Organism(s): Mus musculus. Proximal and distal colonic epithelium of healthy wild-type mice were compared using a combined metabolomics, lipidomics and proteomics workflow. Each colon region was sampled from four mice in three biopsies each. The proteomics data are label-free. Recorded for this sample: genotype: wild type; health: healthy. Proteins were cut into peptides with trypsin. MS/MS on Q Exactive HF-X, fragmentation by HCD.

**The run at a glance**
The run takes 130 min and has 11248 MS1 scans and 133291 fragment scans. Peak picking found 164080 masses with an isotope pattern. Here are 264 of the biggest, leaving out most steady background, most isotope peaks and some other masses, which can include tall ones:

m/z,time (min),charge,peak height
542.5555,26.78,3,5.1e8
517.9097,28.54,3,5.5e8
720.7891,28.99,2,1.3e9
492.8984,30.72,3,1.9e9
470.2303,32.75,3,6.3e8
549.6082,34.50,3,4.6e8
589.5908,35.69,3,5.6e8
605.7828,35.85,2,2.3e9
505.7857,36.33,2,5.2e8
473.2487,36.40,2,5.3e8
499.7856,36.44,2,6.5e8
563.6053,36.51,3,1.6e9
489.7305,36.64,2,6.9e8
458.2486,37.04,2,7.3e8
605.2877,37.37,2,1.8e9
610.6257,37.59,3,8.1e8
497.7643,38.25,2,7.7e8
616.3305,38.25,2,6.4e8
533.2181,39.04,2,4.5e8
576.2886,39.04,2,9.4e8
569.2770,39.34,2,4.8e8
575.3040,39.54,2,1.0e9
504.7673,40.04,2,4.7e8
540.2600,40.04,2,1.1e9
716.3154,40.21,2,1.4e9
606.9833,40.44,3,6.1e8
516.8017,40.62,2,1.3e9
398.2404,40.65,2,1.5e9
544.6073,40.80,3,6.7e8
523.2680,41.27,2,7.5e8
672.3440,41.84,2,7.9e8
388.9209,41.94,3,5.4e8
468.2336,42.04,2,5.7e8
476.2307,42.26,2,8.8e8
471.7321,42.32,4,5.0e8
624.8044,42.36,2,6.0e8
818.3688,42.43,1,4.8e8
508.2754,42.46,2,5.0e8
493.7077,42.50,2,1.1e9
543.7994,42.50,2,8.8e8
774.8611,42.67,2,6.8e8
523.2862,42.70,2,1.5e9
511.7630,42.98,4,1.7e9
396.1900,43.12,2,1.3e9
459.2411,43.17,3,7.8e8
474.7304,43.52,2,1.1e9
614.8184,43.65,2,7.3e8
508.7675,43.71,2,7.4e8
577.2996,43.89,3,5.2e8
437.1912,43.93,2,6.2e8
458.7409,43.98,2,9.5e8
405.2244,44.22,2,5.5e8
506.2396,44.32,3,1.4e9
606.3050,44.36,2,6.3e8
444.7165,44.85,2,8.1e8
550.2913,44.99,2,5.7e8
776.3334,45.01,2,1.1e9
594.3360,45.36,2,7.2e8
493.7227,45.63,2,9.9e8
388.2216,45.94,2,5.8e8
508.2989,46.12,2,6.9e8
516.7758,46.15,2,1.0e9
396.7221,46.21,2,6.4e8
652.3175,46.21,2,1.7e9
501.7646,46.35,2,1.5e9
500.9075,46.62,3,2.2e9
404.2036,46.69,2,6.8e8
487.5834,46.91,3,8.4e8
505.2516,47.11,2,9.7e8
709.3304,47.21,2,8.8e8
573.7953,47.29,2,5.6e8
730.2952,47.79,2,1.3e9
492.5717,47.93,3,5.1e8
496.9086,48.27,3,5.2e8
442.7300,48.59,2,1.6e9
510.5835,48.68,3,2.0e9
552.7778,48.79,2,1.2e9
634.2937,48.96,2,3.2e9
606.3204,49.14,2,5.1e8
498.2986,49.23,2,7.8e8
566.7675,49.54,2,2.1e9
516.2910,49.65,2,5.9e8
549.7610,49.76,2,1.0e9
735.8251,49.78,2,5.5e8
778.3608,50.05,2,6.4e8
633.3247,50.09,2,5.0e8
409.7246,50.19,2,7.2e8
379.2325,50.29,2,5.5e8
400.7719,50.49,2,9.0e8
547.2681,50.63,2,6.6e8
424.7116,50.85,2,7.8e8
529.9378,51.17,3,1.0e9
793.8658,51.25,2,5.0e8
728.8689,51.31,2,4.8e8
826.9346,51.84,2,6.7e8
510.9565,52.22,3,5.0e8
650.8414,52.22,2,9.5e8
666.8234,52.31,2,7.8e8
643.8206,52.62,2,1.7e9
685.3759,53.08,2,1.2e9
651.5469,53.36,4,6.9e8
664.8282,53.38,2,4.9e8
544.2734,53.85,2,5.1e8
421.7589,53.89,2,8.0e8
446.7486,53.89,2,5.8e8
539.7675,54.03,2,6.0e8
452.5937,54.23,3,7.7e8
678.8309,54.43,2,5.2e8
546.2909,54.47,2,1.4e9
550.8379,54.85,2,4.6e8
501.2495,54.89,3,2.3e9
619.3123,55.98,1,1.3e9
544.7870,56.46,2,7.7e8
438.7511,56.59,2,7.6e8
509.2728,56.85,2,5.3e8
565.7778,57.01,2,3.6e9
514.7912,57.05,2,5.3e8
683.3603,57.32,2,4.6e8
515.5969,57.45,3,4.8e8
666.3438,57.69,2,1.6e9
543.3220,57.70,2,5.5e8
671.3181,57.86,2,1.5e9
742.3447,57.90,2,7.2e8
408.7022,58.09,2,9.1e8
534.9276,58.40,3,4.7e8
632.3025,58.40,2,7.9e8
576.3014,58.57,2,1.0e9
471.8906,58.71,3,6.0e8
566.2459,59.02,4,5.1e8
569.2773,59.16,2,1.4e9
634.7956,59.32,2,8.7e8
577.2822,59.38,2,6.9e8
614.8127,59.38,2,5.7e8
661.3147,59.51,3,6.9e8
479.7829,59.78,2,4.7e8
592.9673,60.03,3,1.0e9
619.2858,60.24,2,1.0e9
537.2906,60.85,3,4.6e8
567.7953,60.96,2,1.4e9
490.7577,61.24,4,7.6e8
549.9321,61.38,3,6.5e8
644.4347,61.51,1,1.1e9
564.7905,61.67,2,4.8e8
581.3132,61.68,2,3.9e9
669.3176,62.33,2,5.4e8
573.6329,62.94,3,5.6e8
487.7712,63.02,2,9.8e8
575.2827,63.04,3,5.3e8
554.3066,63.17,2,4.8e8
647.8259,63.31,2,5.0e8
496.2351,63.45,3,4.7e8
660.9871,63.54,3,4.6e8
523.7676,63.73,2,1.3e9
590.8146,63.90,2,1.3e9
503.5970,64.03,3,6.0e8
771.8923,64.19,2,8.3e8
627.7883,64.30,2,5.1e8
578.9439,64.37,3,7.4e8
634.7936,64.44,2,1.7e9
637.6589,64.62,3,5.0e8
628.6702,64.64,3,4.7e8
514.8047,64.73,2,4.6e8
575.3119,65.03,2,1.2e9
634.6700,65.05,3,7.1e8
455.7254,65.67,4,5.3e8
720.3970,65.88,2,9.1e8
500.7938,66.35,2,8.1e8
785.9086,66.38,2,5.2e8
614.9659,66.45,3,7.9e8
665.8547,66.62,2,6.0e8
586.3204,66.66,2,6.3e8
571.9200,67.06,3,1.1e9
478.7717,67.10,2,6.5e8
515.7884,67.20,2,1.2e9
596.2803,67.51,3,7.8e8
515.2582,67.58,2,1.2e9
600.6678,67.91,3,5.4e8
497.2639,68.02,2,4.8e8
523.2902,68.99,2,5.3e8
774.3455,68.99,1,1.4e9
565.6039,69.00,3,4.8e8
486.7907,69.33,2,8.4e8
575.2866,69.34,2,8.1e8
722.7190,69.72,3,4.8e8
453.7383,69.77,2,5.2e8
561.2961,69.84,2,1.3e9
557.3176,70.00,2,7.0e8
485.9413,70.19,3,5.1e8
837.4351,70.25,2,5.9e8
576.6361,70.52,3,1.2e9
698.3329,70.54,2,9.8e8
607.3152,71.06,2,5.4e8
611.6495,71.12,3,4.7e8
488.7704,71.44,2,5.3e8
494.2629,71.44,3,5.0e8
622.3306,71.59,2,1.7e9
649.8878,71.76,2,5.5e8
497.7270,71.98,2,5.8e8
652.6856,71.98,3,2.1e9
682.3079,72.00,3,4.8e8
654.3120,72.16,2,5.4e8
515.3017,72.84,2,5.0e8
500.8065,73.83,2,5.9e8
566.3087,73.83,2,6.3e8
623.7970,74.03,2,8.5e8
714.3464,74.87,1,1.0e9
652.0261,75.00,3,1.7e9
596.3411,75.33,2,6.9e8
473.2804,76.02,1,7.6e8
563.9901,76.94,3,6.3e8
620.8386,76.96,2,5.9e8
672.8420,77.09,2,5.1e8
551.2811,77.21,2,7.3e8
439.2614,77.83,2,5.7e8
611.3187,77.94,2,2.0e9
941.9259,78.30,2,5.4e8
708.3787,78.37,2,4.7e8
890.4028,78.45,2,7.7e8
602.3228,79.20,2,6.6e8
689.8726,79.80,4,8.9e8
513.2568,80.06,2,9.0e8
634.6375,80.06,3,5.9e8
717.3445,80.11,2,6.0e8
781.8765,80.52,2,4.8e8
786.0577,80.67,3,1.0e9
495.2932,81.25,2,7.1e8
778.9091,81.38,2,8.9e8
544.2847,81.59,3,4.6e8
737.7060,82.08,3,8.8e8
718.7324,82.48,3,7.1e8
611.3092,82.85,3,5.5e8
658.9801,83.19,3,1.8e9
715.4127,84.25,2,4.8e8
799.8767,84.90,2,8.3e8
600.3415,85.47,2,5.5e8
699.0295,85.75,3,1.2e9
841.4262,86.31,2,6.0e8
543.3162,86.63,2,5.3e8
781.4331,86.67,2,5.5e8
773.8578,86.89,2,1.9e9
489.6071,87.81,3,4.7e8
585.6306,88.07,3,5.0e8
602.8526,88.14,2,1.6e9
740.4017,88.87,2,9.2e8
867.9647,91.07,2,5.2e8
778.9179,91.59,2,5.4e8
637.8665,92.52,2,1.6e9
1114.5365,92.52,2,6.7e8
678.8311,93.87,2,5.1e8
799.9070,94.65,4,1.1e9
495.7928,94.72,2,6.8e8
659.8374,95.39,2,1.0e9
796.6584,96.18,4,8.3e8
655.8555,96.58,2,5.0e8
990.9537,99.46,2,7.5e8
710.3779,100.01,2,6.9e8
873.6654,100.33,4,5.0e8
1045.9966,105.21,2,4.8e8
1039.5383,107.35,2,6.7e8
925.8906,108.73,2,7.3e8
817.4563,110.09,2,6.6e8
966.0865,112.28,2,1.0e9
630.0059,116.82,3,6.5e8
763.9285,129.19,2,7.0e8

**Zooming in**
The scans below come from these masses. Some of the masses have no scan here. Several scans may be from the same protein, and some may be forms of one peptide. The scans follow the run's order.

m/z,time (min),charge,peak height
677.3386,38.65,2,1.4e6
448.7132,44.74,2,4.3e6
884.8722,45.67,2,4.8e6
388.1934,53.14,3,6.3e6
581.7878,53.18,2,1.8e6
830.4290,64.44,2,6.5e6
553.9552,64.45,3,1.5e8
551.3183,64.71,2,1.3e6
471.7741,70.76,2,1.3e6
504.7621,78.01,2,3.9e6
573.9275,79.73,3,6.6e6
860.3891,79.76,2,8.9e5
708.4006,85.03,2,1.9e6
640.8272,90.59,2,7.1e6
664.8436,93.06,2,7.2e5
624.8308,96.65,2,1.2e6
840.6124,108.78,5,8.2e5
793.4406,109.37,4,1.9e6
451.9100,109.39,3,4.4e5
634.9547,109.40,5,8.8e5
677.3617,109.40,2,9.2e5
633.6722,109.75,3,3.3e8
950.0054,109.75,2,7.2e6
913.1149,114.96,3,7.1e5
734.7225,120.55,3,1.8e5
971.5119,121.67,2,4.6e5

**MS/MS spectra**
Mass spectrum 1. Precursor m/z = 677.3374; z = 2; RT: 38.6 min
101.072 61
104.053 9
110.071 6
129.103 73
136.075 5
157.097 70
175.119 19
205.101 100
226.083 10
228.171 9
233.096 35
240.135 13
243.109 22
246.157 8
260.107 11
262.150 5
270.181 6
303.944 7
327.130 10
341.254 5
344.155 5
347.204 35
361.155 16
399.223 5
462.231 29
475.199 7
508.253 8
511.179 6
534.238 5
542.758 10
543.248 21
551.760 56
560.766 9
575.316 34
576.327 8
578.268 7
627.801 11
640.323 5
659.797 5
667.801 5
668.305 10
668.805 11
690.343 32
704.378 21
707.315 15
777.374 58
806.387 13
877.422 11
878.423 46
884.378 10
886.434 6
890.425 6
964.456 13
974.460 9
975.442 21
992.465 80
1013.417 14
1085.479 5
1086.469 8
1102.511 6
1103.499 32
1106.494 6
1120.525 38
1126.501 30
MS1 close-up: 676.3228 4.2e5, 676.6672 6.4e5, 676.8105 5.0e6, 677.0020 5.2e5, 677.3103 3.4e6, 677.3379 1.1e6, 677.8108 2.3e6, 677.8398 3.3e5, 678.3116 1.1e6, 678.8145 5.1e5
Fragment annotation:
y1+	175.119
y2+	262.150
y7+	884.378
y8+	1013.417
y9+	1126.501
y10++	627.801
b2+	228.171
b3+	341.254
imm(Y)	136.075
Candidate: VKLETYNDESR (high, 90%)
From: Replication protein A 70 kDa DNA-binding subunit (Rpa1, Q8VEE4)
Probably co-isolated: AATM[Oxidation]SAVEAATC[Carbamidomethyl]R/2 at m/z 677.81, with y5+ 578.268, y6+ 707.315, y7+ 806.387, y8+ 877.422, y9+ 964.456

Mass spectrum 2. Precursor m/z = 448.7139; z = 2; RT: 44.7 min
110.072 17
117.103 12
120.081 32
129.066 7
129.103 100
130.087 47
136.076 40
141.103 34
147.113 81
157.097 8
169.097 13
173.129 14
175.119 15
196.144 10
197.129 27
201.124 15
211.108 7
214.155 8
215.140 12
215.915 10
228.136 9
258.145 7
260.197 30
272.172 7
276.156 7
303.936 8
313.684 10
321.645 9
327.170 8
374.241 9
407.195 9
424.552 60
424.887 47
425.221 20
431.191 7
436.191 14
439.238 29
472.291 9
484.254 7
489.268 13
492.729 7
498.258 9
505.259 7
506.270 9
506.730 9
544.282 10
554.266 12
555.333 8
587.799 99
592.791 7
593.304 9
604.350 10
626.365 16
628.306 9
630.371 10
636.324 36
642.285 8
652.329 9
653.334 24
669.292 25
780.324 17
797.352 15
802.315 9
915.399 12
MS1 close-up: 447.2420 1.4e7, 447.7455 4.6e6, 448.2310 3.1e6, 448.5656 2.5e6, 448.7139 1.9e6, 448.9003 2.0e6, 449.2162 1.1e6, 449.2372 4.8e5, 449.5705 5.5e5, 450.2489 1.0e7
Fragment annotation:
y1+	147.113
y2+	276.156
y3+	407.195
y4+	554.266
y5+	669.292
y6+	797.352
b2+	228.136
y1-H2O+	129.103
y1-NH3+	130.087
y2-H2O+	258.145
y6-NH3+	780.324
b2-NH3+	211.108
imm(F)	120.081
Candidate: VQDFMEK (very high, 99%)
From: Phospholipase B-like 1 (Plbd1, Q8VCI0)

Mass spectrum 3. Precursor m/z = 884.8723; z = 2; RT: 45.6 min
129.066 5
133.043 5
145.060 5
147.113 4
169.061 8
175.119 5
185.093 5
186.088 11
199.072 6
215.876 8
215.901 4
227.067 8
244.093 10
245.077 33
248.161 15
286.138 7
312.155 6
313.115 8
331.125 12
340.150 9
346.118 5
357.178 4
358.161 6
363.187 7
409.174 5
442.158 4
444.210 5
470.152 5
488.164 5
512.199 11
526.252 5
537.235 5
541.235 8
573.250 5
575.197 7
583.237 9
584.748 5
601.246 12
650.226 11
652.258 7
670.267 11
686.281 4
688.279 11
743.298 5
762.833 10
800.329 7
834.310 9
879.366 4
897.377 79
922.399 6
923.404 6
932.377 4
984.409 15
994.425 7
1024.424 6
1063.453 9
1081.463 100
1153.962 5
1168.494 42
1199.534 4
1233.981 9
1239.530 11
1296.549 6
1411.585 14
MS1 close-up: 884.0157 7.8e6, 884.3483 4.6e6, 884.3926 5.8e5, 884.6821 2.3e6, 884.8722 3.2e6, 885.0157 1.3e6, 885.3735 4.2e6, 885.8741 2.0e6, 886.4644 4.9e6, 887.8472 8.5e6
Fragment annotation:
y1+	147.113
y2+	248.161
y3+	363.187
y4+	526.252
y5+	686.281
y6+	743.298
y7+	800.329
y8+	897.377
y9+	984.409
y10+	1081.463
y10++	541.235
y11+	1168.494
y11++	584.748
y12+	1239.530
y13+	1296.549
y14+	1411.585
y15++	762.833
b2+	245.077
b3+	358.161
b6+	601.246
b7+	688.279
y8-H2O+	879.366
y10-H2O+	1063.453
b2-H2O+	227.067
b3-H2O+	340.150
b5-H2O+	512.199
b6-H2O+	583.237
b7-H2O+	670.267
a6+	573.250
internal-GA	129.066
internal-SP	185.093
internal-N[Deamidated]GA	244.093
internal-LN[Deamidated]G	286.138
internal-N[Deamidated]GAS	331.125
internal-LN[Deamidated]GA	357.178
internal-PGGC[Carbamidomethyl]YD	650.226
imm(C(cam))	133.043
Candidate: EDLN[Deamidated]GASPSPGGC[Carbamidomethyl]YDTK (very high, 99%)
From: Phospholipase B-like 1 (Plbd1, Q8VCI0)

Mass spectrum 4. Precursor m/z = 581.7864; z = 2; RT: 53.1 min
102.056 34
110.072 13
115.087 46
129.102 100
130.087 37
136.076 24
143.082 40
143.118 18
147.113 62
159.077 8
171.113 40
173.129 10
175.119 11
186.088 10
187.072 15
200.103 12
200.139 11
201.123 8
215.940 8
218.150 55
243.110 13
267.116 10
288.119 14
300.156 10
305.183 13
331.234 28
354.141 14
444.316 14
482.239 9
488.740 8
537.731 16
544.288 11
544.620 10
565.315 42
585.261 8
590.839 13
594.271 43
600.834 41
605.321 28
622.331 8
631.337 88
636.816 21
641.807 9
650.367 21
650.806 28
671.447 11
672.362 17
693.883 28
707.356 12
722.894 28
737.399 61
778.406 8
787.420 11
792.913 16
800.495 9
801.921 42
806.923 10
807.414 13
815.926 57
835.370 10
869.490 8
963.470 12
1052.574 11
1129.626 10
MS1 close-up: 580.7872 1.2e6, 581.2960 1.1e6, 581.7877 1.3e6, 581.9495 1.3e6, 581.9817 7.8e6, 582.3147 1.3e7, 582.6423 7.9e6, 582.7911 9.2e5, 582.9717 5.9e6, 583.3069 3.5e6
Fragment annotation:
y1+	175.119
y4+	605.321
y6+	835.370
y7+	963.470
y7++	482.239
b2+	200.103
Candidate: AQKDDPFWR (high, 90%)
From: Phospholipase B-like 1 (Plbd1, Q8VCI0)
Probably co-isolated: LGETYKDHENIIIAK/3 at m/z 581.98, with y1+ 147.113, b2+ 171.113, y2+ 218.150, b3+ 300.156, y3+ 331.234, y4+ 444.316, y6+ 671.447, y9+ 1052.574

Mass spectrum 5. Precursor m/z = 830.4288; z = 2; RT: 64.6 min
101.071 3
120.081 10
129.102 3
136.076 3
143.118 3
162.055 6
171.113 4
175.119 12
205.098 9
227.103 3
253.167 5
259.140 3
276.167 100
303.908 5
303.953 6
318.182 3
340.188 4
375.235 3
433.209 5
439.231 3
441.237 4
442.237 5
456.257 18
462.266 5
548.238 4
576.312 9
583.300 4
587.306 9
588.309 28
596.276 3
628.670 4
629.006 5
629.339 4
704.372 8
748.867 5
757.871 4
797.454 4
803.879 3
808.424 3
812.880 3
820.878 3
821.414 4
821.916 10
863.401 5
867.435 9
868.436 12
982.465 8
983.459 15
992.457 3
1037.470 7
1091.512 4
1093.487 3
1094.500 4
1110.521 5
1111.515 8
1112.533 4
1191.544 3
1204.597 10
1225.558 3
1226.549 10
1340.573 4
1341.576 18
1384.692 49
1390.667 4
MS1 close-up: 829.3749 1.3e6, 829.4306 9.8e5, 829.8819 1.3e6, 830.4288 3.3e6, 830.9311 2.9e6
Fragment annotation:
y1+	175.119
y2+	276.167
y7+	863.401
y8+	992.457
y9+	1091.512
y10+	1204.597
y12+	1390.667
b4+	456.257
b7+	797.454
b12+	1384.692
y2-NH3+	259.140
b2-NH3+	253.167
b4-NH3+	439.231
precursor-NH3++	821.916
imm(Q)	101.071
Candidate: IRADIVENQVMDTR (very high, 99%)
From: Glutathione S-transferase Mu 1 (Gstm1, P10649)

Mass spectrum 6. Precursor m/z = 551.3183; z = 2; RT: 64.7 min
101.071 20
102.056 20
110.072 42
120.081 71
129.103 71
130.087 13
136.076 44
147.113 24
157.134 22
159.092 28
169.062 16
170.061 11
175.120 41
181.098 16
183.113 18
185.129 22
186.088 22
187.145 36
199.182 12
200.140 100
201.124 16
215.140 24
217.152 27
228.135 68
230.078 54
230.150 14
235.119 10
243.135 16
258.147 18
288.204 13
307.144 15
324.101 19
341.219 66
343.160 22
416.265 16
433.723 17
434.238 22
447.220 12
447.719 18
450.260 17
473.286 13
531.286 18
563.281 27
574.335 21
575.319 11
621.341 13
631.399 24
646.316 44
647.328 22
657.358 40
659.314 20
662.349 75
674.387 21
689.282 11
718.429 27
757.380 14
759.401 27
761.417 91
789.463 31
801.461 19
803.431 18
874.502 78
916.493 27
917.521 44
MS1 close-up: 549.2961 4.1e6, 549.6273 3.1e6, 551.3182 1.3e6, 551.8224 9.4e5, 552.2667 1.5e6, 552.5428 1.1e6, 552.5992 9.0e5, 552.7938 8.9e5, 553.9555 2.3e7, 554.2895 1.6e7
Fragment annotation:
y1+	175.120
y4+	434.238
y5+	563.281
y6+	662.349
y7+	761.417
y8+	874.502
b2+	228.135
b3+	341.219
a2+	200.140
imm(E)	102.056
Candidate: NLLVVETSAR (very high, 99%)
From: Rho GTPase-activating protein 5 (Arhgap5, P97393)

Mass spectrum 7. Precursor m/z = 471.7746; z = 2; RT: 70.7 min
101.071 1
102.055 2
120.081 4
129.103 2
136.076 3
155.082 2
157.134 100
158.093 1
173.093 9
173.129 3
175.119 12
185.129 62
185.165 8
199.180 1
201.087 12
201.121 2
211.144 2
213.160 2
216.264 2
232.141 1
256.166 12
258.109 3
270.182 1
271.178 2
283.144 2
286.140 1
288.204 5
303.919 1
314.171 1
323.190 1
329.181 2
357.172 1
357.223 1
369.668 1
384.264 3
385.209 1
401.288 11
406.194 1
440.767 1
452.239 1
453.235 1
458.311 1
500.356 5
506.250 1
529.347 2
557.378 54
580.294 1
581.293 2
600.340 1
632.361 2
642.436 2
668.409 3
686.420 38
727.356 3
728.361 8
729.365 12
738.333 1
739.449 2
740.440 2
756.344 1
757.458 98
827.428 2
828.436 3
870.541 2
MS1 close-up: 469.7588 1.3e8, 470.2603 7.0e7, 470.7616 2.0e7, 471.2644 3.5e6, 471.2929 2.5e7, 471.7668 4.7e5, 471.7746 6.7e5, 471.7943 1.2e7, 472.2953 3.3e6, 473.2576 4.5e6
Fragment annotation:
y1+	175.119
y2+	288.204
y3+	401.288
y4+	529.347
y1-NH3+	158.093
y2-NH3+	271.178
y3-NH3+	384.264
a3+	329.181
imm(Q)	101.071
Candidate: DLQGQLLR (high, 85%)

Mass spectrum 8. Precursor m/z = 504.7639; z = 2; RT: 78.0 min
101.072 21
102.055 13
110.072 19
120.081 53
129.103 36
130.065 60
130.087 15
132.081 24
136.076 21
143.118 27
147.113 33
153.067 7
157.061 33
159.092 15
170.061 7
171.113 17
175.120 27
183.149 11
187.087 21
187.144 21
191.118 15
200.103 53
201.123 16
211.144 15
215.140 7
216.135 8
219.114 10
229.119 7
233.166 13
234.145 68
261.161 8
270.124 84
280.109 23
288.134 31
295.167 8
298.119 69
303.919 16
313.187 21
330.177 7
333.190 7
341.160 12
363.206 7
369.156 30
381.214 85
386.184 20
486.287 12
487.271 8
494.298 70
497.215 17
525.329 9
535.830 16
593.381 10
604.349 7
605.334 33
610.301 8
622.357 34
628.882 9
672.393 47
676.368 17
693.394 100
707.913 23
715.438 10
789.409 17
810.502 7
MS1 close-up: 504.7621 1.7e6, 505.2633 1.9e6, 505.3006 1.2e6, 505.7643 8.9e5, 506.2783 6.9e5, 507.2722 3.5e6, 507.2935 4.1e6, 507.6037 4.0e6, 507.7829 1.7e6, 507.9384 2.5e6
Fragment annotation:
y1+	147.113
y2+	234.145
y3+	381.214
y4+	494.298
y5+	622.357
y6+	693.394
y1-H2O+	129.103
y1-NH3+	130.087
y2-H2O+	216.135
y3-H2O+	363.206
y5-H2O+	604.349
y5-NH3+	605.334
y6-NH3+	676.368
b2-H2O+	298.119
b3-H2O+	369.156
b4-H2O+	497.215
b5-H2O+	610.301
a1+	102.055
a2+	288.134
internal-AQ	200.103
internal-IF-CO	233.166
internal-IF	261.161
internal-AQI	313.187
internal-WAQ	386.184
imm(Q)	101.072
imm(F)	120.081
imm(W)	159.092
Candidate: EWAQIFSK (very high, 99%)
From: Phospholipase B-like 1 (Plbd1, Q8VCI0)

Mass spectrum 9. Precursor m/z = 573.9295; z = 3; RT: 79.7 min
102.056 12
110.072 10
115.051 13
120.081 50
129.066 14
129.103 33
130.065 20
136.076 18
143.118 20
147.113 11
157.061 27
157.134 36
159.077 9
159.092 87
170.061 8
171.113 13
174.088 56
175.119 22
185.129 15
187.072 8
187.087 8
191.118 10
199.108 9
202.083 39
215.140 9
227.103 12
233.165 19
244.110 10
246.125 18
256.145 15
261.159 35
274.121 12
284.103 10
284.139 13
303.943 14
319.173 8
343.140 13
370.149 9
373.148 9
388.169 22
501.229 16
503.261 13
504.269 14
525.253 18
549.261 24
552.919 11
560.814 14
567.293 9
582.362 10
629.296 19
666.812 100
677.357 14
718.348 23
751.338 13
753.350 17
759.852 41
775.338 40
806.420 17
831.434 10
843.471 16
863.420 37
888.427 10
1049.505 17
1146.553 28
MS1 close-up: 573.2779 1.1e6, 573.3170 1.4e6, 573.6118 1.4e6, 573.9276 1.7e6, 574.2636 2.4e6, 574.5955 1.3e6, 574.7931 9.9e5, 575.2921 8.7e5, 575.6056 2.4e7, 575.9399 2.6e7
Fragment annotation:
y1+	175.119
y4+	549.261
y5+	677.357
y7+	863.420
y8+	1049.505
y8++	525.253
y9+	1146.553
y11++	666.812
y12++	759.852
b2+	202.083
y10-H2O++	629.296
y12-NH3++	751.338
b3-H2O+	370.149
a2+	174.088
internal-GE-CO	159.077
internal-GE	187.072
internal-EP-CO	199.108
internal-EP	227.103
internal-WG	244.110
internal-SW-CO	246.125
internal-PW-CO	256.145
internal-SW	274.121
internal-PW	284.139
internal-WGE	373.148
imm(E)	102.056
imm(W)	159.092
Candidate: NSWGEPWGEKGWMR (very high, 99%)
From: Cathepsin Z (Ctsz, Q9WUU7)

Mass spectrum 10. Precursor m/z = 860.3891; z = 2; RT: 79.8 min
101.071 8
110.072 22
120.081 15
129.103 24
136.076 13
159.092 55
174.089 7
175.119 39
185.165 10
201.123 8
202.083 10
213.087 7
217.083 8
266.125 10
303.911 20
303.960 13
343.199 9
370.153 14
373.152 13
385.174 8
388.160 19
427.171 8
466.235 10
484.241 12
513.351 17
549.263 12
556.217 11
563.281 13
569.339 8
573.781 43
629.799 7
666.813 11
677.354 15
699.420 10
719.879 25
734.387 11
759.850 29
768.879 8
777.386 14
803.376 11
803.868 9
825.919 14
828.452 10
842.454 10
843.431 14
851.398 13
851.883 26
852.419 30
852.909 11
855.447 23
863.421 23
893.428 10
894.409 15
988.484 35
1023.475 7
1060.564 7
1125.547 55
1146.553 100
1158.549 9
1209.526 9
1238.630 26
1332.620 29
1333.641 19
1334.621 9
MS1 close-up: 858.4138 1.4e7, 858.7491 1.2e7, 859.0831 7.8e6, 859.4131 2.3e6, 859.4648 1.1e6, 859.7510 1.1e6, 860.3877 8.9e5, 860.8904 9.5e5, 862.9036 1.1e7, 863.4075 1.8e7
The same neutral mass as scan 9, in a different charge state and at about the same time. Recurring here: that scan's b2+, y1+, y4+, y5+, y7+, y9+, y11++ and y12++.
Fragment annotation:
y1+	175.119
y4+	549.263
y5+	677.354
y7+	863.421
y9+	1146.553
y9++	573.781
y11+	1332.620
y11++	666.813
y12++	759.850
y13++	803.376
b2+	202.083
b3+	388.160
b3-H2O+	370.153
b4-H2O+	427.171
b5-H2O+	556.217
a2+	174.089
precursor-NH3++	851.883
internal-WGE	373.152
imm(W)	159.092
Candidate: NSWGEPWGEKGWMR (very high, 99%)
From: Cathepsin Z (Ctsz, Q9WUU7)

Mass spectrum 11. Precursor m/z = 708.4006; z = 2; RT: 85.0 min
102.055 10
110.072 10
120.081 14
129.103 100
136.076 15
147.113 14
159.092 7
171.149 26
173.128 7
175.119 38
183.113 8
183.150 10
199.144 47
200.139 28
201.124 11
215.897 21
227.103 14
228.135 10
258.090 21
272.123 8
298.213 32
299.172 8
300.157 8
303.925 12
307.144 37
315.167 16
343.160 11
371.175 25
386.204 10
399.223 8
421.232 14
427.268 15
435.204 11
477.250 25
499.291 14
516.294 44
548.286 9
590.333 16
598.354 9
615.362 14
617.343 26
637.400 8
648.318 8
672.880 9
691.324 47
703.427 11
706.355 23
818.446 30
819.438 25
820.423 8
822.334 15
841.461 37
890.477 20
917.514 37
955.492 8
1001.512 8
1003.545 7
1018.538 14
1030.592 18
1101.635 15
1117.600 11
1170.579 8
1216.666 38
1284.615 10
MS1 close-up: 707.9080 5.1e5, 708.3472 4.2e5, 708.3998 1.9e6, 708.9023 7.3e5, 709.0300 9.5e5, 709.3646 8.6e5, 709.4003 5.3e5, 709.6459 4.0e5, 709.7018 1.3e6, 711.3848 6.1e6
Fragment annotation:
y1+	147.113
y2+	307.144
y4+	477.250
y5+	590.333
y7+	818.446
y8+	917.514
y9+	1030.592
y10+	1101.635
y11+	1216.666
y12++	672.880
b2+	200.139
b3+	315.167
b4+	386.204
b5+	499.291
b6+	598.354
y1-H2O+	129.103
b2-NH3+	183.113
internal-DAL	300.157
internal-DALV	399.223
Candidate: AKDALVDIIGIC[Carbamidomethyl]K (very high, 99%)
From: Replication protein A 70 kDa DNA-binding subunit (Rpa1, Q8VEE4)
Probably co-isolated: KANIPIMDTGENPEVPFPR/3 at m/z 709.03, with y1+ 175.119, b4+ 427.268, y4+ 516.294, y5+ 615.362, b6+ 637.400, y7+ 841.461, b11+ 1170.579

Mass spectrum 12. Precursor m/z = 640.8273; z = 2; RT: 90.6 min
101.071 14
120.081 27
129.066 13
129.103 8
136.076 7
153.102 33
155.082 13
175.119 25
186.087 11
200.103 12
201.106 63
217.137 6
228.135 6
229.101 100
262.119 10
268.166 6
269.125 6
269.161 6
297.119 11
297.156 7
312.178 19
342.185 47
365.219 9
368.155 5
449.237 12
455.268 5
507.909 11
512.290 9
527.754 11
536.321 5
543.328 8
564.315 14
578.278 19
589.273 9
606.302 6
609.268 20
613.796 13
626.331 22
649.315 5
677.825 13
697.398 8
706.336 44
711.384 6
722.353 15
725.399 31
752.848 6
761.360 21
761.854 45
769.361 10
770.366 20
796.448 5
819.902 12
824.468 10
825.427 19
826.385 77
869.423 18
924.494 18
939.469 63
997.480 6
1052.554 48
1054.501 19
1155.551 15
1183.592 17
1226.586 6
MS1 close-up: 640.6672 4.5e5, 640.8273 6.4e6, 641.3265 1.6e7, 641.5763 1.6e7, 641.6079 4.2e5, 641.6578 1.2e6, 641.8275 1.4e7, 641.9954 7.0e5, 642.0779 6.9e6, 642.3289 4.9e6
Fragment annotation:
y1+	175.119
y4+	606.302
y5+	769.361
y6+	826.385
y7+	939.469
y8+	1052.554
y9+	1183.592
b2+	229.101
b3+	342.185
b4+	455.268
b5+	512.290
y4-NH3+	589.273
a2+	201.106
imm(Y)	136.076
Candidate: PMILGYW[Dioxidation]NVR (high, 85%)
From: Glutathione S-transferase Mu 1 (Gstm1, P10649)

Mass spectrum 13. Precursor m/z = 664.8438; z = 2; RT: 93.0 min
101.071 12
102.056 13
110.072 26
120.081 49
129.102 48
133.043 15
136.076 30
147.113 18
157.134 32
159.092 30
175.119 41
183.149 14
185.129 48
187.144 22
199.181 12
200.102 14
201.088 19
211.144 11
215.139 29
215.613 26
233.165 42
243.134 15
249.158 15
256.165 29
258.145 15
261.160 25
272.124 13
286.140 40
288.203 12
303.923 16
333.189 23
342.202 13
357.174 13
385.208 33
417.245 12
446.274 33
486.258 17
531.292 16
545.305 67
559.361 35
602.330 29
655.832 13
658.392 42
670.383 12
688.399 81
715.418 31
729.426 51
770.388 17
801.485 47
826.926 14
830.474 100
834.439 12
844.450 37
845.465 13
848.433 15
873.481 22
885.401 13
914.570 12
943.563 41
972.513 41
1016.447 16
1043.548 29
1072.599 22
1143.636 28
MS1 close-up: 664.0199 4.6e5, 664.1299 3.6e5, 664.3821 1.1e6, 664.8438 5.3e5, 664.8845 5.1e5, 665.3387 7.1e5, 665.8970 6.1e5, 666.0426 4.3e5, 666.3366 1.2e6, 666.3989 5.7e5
Fragment annotation:
y1+	175.119
y2+	288.203
y3+	417.245
y4+	531.292
y5+	602.330
y6+	715.418
y7+	844.450
y8+	972.513
y9+	1043.548
b3+	286.140
b4+	357.174
a3+	258.145
precursor-H2O++	655.832
imm(Q)	101.071
imm(E)	102.056
Candidate: DGLAQELANEIR (very high, 99%)
From: Rho GTPase-activating protein 5 (Arhgap5, P97393)
Probably co-isolated: AMKGAGTDEGC[Carbamidomethyl]LIEILASR/3 at m/z 664.67, with y3+ 333.189, y4+ 446.274, y5+ 559.361, y6+ 688.399, y7+ 801.485, y8+ 914.570

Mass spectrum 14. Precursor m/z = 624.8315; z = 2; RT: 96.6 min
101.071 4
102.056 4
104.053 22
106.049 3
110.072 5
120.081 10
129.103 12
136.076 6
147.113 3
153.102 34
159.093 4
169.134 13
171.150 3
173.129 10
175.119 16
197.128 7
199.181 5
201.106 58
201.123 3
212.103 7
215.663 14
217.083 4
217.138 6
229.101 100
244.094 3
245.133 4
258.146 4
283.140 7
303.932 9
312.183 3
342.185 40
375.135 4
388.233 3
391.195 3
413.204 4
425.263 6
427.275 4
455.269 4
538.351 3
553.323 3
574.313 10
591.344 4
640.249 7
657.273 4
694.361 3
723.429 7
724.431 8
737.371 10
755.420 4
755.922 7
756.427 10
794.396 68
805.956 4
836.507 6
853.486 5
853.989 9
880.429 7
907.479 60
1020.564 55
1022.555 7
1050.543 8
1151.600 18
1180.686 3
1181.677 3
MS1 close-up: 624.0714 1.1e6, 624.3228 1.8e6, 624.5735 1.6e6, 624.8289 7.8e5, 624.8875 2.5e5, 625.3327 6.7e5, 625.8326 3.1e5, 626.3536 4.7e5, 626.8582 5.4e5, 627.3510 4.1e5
Against scan 12, this peptide measures about 31.99 Da lighter. The peaks in common include scan 12's b2+, b3+, b4+ and y1+. Moved by the same mass: that scan's y4+ to 574.313, y5+ to 737.371, y6+ to 794.396, y7+ to 907.479, y8+ to 1020.564.
Fragment annotation:
y1+	175.119
y3+	388.233
y4+	574.313
y5+	737.371
y6+	794.396
y7+	907.479
y8+	1020.564
y9+	1151.600
b2+	229.101
b3+	342.185
b4+	455.269
a2+	201.106
a4+	427.275
internal-MI-CO	217.138
internal-MI	245.133
imm(M)	104.053
imm(Y)	136.076
imm(W)	159.093
Candidate: PMILGYWNVR (very high, 99%)
From: Glutathione S-transferase Mu 1 (Gstm1, P10649)

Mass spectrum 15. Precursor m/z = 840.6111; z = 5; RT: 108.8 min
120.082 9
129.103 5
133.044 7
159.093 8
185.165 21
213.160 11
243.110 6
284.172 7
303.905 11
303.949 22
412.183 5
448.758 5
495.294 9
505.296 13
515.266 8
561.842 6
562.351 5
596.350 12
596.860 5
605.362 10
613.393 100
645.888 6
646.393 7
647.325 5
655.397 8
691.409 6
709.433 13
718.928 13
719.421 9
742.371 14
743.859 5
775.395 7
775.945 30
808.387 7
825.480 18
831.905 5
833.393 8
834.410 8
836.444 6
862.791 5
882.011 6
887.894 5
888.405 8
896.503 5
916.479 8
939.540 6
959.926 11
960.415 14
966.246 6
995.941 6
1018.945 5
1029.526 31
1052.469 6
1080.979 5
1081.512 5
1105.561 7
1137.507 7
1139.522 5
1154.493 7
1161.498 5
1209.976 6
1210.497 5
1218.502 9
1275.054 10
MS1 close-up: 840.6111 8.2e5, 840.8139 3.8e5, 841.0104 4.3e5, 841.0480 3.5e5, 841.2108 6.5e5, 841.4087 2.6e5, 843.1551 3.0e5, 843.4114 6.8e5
Fragment annotation:
y2+	284.172
y5+	647.325
y6+	833.393
y8+	1029.526
y8++	515.266
y15++	887.894
y17++	959.926
y19++	1052.469
y20++	1080.979
y22++	1218.502
y23++	1275.054
b8+	896.503
b8++	448.758
b9++	505.296
b10++	561.842
b11++	605.362
b13++	718.928
b14++	775.945
b15++	825.480
b16++	882.011
b17++	939.540
y1-H2O+	129.103
y22-NH3++	1209.976
b11-H2O++	596.350
b12-H2O++	645.888
internal-GNA	243.110
imm(C(cam))	133.044
imm(W)	159.093
b12-H2O++ M+1	646.393
Candidate: RKGAWPSILLSVQNVIDC[Carbamidomethyl]GNAGSC[Carbamidomethyl]EGGNDLPVWEYAHK isolated at M+1 (high, 85%)
From: Cathepsin Z (Ctsz, Q9WUU7)

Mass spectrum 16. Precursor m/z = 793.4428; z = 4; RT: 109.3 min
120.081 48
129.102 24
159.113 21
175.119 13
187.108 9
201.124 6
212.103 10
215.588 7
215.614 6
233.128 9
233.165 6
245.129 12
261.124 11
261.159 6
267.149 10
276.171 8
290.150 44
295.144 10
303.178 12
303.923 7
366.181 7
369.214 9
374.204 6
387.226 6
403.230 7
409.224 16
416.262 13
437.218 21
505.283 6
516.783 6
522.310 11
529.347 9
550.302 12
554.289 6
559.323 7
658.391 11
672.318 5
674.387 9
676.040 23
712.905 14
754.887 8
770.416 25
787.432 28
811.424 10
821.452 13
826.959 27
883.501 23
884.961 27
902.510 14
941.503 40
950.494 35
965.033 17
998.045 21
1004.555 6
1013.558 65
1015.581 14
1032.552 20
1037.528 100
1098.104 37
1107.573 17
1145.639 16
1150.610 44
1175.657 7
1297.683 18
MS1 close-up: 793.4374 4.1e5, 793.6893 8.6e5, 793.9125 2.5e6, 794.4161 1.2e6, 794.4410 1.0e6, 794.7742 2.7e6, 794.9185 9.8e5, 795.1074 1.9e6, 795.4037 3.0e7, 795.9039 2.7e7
Fragment annotation:
y1+	175.119
y8+	902.510
y13++	712.905
y14++	770.416
y15++	826.959
y16++	883.501
y17++	965.033
y18++	1013.558
y18+++	676.040
y21++	1175.657
b2+	276.171
b6+	674.387
b7+	821.452
b9+	1032.552
b9++	516.783
b10+	1145.639
y18-H2O++	1004.555
y23-H2O++	1297.683
imm(F)	120.081
Candidate: FKLGLDFPNLPYLIDGSHKITQSNAILR (high, 90%)
From: Glutathione S-transferase Mu 1 (Gstm1, P10649) (or a close relative)
Probably co-isolated: AAFFLSYEELLQR/2 at m/z 793.92, with b3+ 290.150, y2+ 303.178, y3+ 416.262, b4+ 437.218, y4+ 529.347, b5+ 550.302, y5+ 658.391, y6+ 787.432, y7+ 950.494, y8+ 1037.528, y9+ 1150.610

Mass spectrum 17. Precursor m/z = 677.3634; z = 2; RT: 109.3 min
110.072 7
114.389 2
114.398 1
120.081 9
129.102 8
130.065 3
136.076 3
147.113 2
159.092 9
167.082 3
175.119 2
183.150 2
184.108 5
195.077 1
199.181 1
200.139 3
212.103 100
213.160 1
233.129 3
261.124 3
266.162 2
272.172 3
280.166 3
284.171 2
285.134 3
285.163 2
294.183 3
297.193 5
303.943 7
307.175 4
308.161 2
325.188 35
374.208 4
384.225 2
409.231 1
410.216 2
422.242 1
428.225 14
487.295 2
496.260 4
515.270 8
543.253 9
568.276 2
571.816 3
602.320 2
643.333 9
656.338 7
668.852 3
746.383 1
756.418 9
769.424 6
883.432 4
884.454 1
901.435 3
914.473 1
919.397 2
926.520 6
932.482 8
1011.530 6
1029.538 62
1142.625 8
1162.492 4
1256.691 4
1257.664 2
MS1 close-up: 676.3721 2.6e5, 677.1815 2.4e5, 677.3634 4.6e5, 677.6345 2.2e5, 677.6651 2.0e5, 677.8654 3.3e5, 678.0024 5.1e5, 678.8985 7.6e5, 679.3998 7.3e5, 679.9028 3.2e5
Fragment annotation:
y1+	147.113
y2+	284.171
y4+	428.225
y5+	543.253
y6+	656.338
y7+	769.424
y8+	932.482
y9+	1029.538
y9++	515.270
y10+	1142.625
y10++	571.816
b2+	212.103
b3+	325.188
b4+	422.242
y1-H2O+	129.102
y2-H2O+	266.162
y4-H2O+	410.216
y8-H2O+	914.473
y9-H2O+	1011.530
b2-NH3+	195.077
b3-H2O+	307.175
b3-NH3+	308.161
b5-NH3+	568.276
a2+	184.108
a3+	297.193
precursor-NH3++	668.852
internal-PY-CO	233.129
internal-PY	261.124
internal-LPY	374.208
internal-LPYL	487.295
internal-PYLID	602.320
imm(H)	110.072
imm(Y)	136.076
Candidate: PNLPYLIDGSHK (very high, 99%)
From: Glutathione S-transferase Mu 1 (Gstm1, P10649) (or a close relative)

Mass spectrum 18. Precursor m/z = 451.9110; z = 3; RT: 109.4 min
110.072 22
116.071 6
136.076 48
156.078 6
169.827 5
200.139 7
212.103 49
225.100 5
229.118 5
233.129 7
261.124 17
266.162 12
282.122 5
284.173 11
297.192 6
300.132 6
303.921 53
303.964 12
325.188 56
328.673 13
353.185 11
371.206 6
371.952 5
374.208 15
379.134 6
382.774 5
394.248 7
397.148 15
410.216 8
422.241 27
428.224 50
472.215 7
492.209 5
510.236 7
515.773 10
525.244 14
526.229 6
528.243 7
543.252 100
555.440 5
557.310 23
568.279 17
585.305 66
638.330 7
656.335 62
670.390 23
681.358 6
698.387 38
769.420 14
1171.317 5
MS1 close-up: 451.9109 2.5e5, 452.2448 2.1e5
The same neutral mass as scan 17, at another charge and at about the same time. Recurring here: that scan's b2+, b3+, b4+, y2+, y4+, y5+, y6+ and y7+.
Fragment annotation:
y2+	284.173
y3+	371.206
y4+	428.224
y5+	543.252
y6+	656.335
y6++	328.673
y7+	769.420
b2+	212.103
b3+	325.188
b4+	422.241
b5+	585.305
b6+	698.387
y2-H2O+	266.162
y4-H2O+	410.216
y5-H2O+	525.244
y5-NH3+	526.229
y6-H2O+	638.330
b5-NH3+	568.279
b6-NH3+	681.358
a3+	297.192
a4+	394.248
a5+	557.310
a6+	670.390
internal-SH	225.100
internal-ID	229.118
internal-PY-CO	233.129
internal-PY	261.124
internal-GSH	282.122
internal-LPY	374.208
internal-DGSH	397.148
imm(H)	110.072
imm(Y)	136.076
Candidate: PNLPYLIDGSHK (very high, 99%)
From: Glutathione S-transferase Mu 1 (Gstm1, P10649) (or a close relative)

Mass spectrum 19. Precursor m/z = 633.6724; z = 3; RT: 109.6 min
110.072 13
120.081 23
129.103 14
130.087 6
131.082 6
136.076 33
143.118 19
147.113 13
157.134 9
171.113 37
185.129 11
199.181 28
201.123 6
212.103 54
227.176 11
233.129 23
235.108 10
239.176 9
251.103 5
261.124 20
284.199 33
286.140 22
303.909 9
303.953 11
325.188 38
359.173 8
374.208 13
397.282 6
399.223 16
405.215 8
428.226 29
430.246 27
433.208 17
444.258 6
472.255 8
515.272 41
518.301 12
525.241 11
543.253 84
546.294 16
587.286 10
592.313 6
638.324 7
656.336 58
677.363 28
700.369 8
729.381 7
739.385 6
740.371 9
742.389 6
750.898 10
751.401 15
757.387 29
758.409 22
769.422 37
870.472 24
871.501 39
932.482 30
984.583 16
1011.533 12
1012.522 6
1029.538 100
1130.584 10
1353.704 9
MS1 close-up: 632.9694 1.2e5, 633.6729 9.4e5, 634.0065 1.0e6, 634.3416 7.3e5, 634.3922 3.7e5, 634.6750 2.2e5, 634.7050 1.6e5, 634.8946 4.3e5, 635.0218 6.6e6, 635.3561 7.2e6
Relative to scan 17, the neutral mass is about 545.28 Da heavier. Shared peaks include that scan's y1+, y4+, y5+, y6+, y7+, y8+, y9+ and y9++. Shifted by that mass: that scan's b2+ to 757.387 (b7+ here), b3+ to 870.472 (b8+ here).
Fragment annotation:
y1+	147.113
y4+	428.226
y5+	543.253
y6+	656.336
y7+	769.422
y8+	932.482
y9+	1029.538
y9++	515.272
y12++	677.363
y13++	750.898
b2+	171.113
b3+	284.199
b4+	399.223
b5+	546.294
b7+	757.387
b8+	870.472
b10+	1130.584
y1-H2O+	129.103
y1-NH3+	130.087
y5-H2O+	525.241
y6-H2O+	638.324
y9-H2O+	1011.533
y13-NH3++	742.389
b7-H2O+	739.385
a2+	143.118
a5+	518.301
internal-LI-CO	199.181
internal-PN	212.103
internal-LI	227.176
internal-PY-CO	233.129
internal-PY	261.124
internal-GLD	286.140
internal-PNL	325.188
internal-FPN	359.173
internal-LPY	374.208
internal-GLDF	433.208
internal-FPNL	472.255
imm(H)	110.072
imm(F)	120.081
imm(Y)	136.076
y13++ M+1	751.401
Candidate: LGLDFPNLPYLIDGSHK (very high, 99%)
From: Glutathione S-transferase Mu 1 (Gstm1, P10649) (or a close relative)
Probably co-isolated: GLLIINTLPWK/2 at m/z 634.39, with b4+ 397.282, y3+ 430.246, y7+ 871.501, y8+ 984.583

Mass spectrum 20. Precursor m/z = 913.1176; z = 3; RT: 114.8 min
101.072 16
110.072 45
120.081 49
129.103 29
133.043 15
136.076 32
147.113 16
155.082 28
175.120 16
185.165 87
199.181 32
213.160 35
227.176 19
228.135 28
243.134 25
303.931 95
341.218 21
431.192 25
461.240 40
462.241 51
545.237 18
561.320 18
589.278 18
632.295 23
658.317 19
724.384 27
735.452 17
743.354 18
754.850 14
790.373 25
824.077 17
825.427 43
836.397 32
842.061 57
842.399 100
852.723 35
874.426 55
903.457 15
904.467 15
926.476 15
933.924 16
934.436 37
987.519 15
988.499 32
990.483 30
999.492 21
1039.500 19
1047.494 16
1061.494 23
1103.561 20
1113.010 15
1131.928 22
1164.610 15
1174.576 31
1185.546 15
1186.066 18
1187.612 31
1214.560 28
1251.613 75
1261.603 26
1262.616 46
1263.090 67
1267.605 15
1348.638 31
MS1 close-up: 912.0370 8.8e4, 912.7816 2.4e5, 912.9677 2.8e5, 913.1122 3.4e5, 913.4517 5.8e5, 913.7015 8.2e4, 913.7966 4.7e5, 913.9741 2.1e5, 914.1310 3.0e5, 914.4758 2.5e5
Fragment annotation:
y1+	175.120
y5+	561.320
y6+	724.384
y7+	825.427
y8+	988.499
y9+	1174.576
y10+	1261.603
y11+	1348.638
y12++	743.354
y16++	990.483
y17++	1047.494
y19++	1185.546
y21+++	842.061
b2+	213.160
a2+	185.165
internal-PGFE	431.192
internal-PGFEN	545.237
internal-PGFENI	658.317
imm(H)	110.072
imm(F)	120.081
imm(Y)	136.076
y21+++ M+1	842.399
y10+ M+1	1262.616
Candidate: VLPGFENIYFAHSSWYTYAAMLR isolated at M+1 (high, 90%); or VLPGFEN[Deamidated]IYFAHSSWYTYAAMLR (very low, 5%)
The 1 Da shift has two readings: isotope or deamidation.
From: Phospholipase B-like 1 (Plbd1, Q8VCI0)

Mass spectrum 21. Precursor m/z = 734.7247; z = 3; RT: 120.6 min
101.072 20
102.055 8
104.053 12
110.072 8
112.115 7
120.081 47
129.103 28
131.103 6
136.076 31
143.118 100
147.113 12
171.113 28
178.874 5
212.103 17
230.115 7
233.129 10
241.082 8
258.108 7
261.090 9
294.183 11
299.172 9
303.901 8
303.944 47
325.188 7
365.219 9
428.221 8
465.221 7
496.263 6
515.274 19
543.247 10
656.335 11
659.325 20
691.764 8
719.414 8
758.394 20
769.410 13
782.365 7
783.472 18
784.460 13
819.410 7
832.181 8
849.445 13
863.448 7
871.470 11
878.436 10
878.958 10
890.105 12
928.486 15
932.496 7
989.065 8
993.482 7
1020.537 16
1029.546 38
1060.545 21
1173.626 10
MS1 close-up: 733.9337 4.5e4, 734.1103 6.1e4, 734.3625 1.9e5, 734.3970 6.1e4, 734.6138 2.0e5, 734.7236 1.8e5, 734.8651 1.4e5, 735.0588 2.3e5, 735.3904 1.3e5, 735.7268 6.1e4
Compared with scan 19, the neutral mass is about 303.16 Da heavier. Recurring here: scan 19's y1+, y4+, y5+, y6+, y7+, y8+, y9+ and y9++. Moved by the same mass: scan 19's b5+ to 849.445 (b7+ here), b7+ to 1060.545 (b9+ here), b8+ to 1173.626 (b10+ here).
Fragment annotation:
y1+	147.113
y4+	428.221
y5+	543.247
y6+	656.335
y7+	769.410
y8+	932.496
y9+	1029.546
y9++	515.274
b5++	294.183
b7+	849.445
b9+	1060.545
b10+	1173.626
y1-H2O+	129.103
b8-H2O+	928.486
b15-H2O++	878.958
internal-PNL	325.188
imm(H)	110.072
imm(F)	120.081
imm(Y)	136.076
Candidate: [Formyl]-FKLGLDFPNLPYLIDGSHK (low, 60%)
From: Glutathione S-transferase Mu 1 (Gstm1, P10649) (or a close relative), if the peptide is right

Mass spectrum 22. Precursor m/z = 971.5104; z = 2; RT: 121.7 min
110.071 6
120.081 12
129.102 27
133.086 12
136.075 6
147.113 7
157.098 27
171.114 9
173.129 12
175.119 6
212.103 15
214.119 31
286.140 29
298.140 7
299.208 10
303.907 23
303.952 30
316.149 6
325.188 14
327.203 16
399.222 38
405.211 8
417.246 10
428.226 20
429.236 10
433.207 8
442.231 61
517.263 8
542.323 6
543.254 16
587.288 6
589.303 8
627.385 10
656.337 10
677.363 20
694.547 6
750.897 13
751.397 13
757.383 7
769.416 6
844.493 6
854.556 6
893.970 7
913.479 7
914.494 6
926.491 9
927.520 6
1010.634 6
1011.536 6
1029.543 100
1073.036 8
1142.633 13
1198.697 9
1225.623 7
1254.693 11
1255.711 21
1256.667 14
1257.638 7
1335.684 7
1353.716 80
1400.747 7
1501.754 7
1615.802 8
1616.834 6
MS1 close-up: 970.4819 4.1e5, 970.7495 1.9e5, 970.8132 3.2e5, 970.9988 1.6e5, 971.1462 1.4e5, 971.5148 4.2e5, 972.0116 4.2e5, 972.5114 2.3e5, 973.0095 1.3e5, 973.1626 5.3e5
Compared with scan 19, the neutral mass is about 43.01 Da heavier. The peaks in common include that scan's y1+, y4+, y5+, y6+, y7+, y9+, y12++ and y13++. Moved by the same mass: scan 19's b2+ to 214.119, b3+ to 327.203, b4+ to 442.231, b5+ to 589.303, b8+ to 913.479.
Fragment annotation:
y1+	147.113
y4+	428.226
y5+	543.254
y6+	656.337
y7+	769.416
y9+	1029.543
y10+	1142.633
y11+	1256.667
y12+	1353.716
y12++	677.363
y13++	750.897
y14+	1615.802
b1+	157.098
b2+	214.119
b3+	327.203
b4+	442.231
b5+	589.303
b8+	913.479
y9-H2O+	1011.536
a1+	129.102
a3+	299.208
internal-GL	171.114
internal-PN	212.103
internal-GLD	286.140
internal-PNL	325.188
internal-LIDG	399.222
internal-GLDF	433.207
imm(H)	110.071
imm(F)	120.081
imm(Y)	136.075
y13++ M+1	751.397
Candidate: [Carbamyl]-LGLDFPNLPYLIDGSHK (high, 90%)
From: Glutathione S-transferase Mu 1 (Gstm1, P10649) (or a close relative)

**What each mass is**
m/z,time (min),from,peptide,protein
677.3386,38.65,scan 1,VKLETYNDESR,Rpa1
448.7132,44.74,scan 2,VQDFMEK,Plbd1
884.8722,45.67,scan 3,EDLN[Deamidated]GASPSPGGC[Carbamidomethyl]YDTK,Plbd1
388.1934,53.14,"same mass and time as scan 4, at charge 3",AQKDDPFWR,Plbd1
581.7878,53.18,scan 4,AQKDDPFWR,Plbd1
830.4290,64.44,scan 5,IRADIVENQVMDTR,Gstm1
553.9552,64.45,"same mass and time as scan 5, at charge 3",IRADIVENQVMDTR,Gstm1
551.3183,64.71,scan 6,NLLVVETSAR,Arhgap5
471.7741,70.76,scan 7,DLQGQLLR,-
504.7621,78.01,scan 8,EWAQIFSK,Plbd1
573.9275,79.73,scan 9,NSWGEPWGEKGWMR,Ctsz
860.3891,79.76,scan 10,NSWGEPWGEKGWMR,Ctsz
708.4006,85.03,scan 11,AKDALVDIIGIC[Carbamidomethyl]K,Rpa1
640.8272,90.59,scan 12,PMILGYW[Dioxidation]NVR,Gstm1
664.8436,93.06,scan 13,DGLAQELANEIR,Arhgap5
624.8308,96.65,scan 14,PMILGYWNVR,Gstm1
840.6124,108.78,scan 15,RKGAWPSILLSVQNVIDC[Carbamidomethyl]GNAGSC[Carbamidomethyl]EGGNDLPVWEYAHK isolated at M+1,Ctsz
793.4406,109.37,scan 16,FKLGLDFPNLPYLIDGSHKITQSNAILR,Gstm1 (or a close relative)
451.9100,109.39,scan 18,PNLPYLIDGSHK,Gstm1 (or a close relative)
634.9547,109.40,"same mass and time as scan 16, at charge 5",FKLGLDFPNLPYLIDGSHKITQSNAILR,Gstm1 (or a close relative)
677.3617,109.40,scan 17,PNLPYLIDGSHK,Gstm1 (or a close relative)
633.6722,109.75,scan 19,LGLDFPNLPYLIDGSHK,Gstm1 (or a close relative)
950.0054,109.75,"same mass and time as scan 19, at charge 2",LGLDFPNLPYLIDGSHK,Gstm1 (or a close relative)
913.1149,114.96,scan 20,VLPGFENIYFAHSSWYTYAAMLR isolated at M+1,Plbd1
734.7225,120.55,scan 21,[Formyl]-FKLGLDFPNLPYLIDGSHK (uncertain),"Gstm1 (or a close relative), if the peptide is right"
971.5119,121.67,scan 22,[Carbamyl]-LGLDFPNLPYLIDGSHK,Gstm1 (or a close relative)

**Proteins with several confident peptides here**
- Scans 1 and 11: 2 peptides of Replication protein A 70 kDa DNA-binding subunit (Rpa1, Q8VEE4). These scans cover residues 321-333 and 585-595 of its 623 residues.
- Scans 2, 3, 4, 8 and 20: 5 peptides of Phospholipase B-like 1 (Plbd1, Q8VCI0). These scans cover residues 136-142, 153-161, 235-257, 339-346 and 478-494 of its 550 residues.
- Scans 5, 12, 14, 16, 17, 18, 19 and 22: 5 peptides of Glutathione S-transferase Mu 1 (Gstm1, P10649). These scans cover residues 2-11, 51-78 and 95-108 of its 218 residues. 3 of the peptides could also come from a close relative. Scan 21 may belong here too.
- Scans 6 and 13: 2 peptides of Rho GTPase-activating protein 5 (Arhgap5, P97393). These scans cover residues 221-230 and 604-615 of its 1503 residues.
- Scans 9, 10 and 15: 2 peptides of Cathepsin Z (Ctsz, Q9WUU7). These scans cover residues 111-148 and 264-277 of its 306 residues.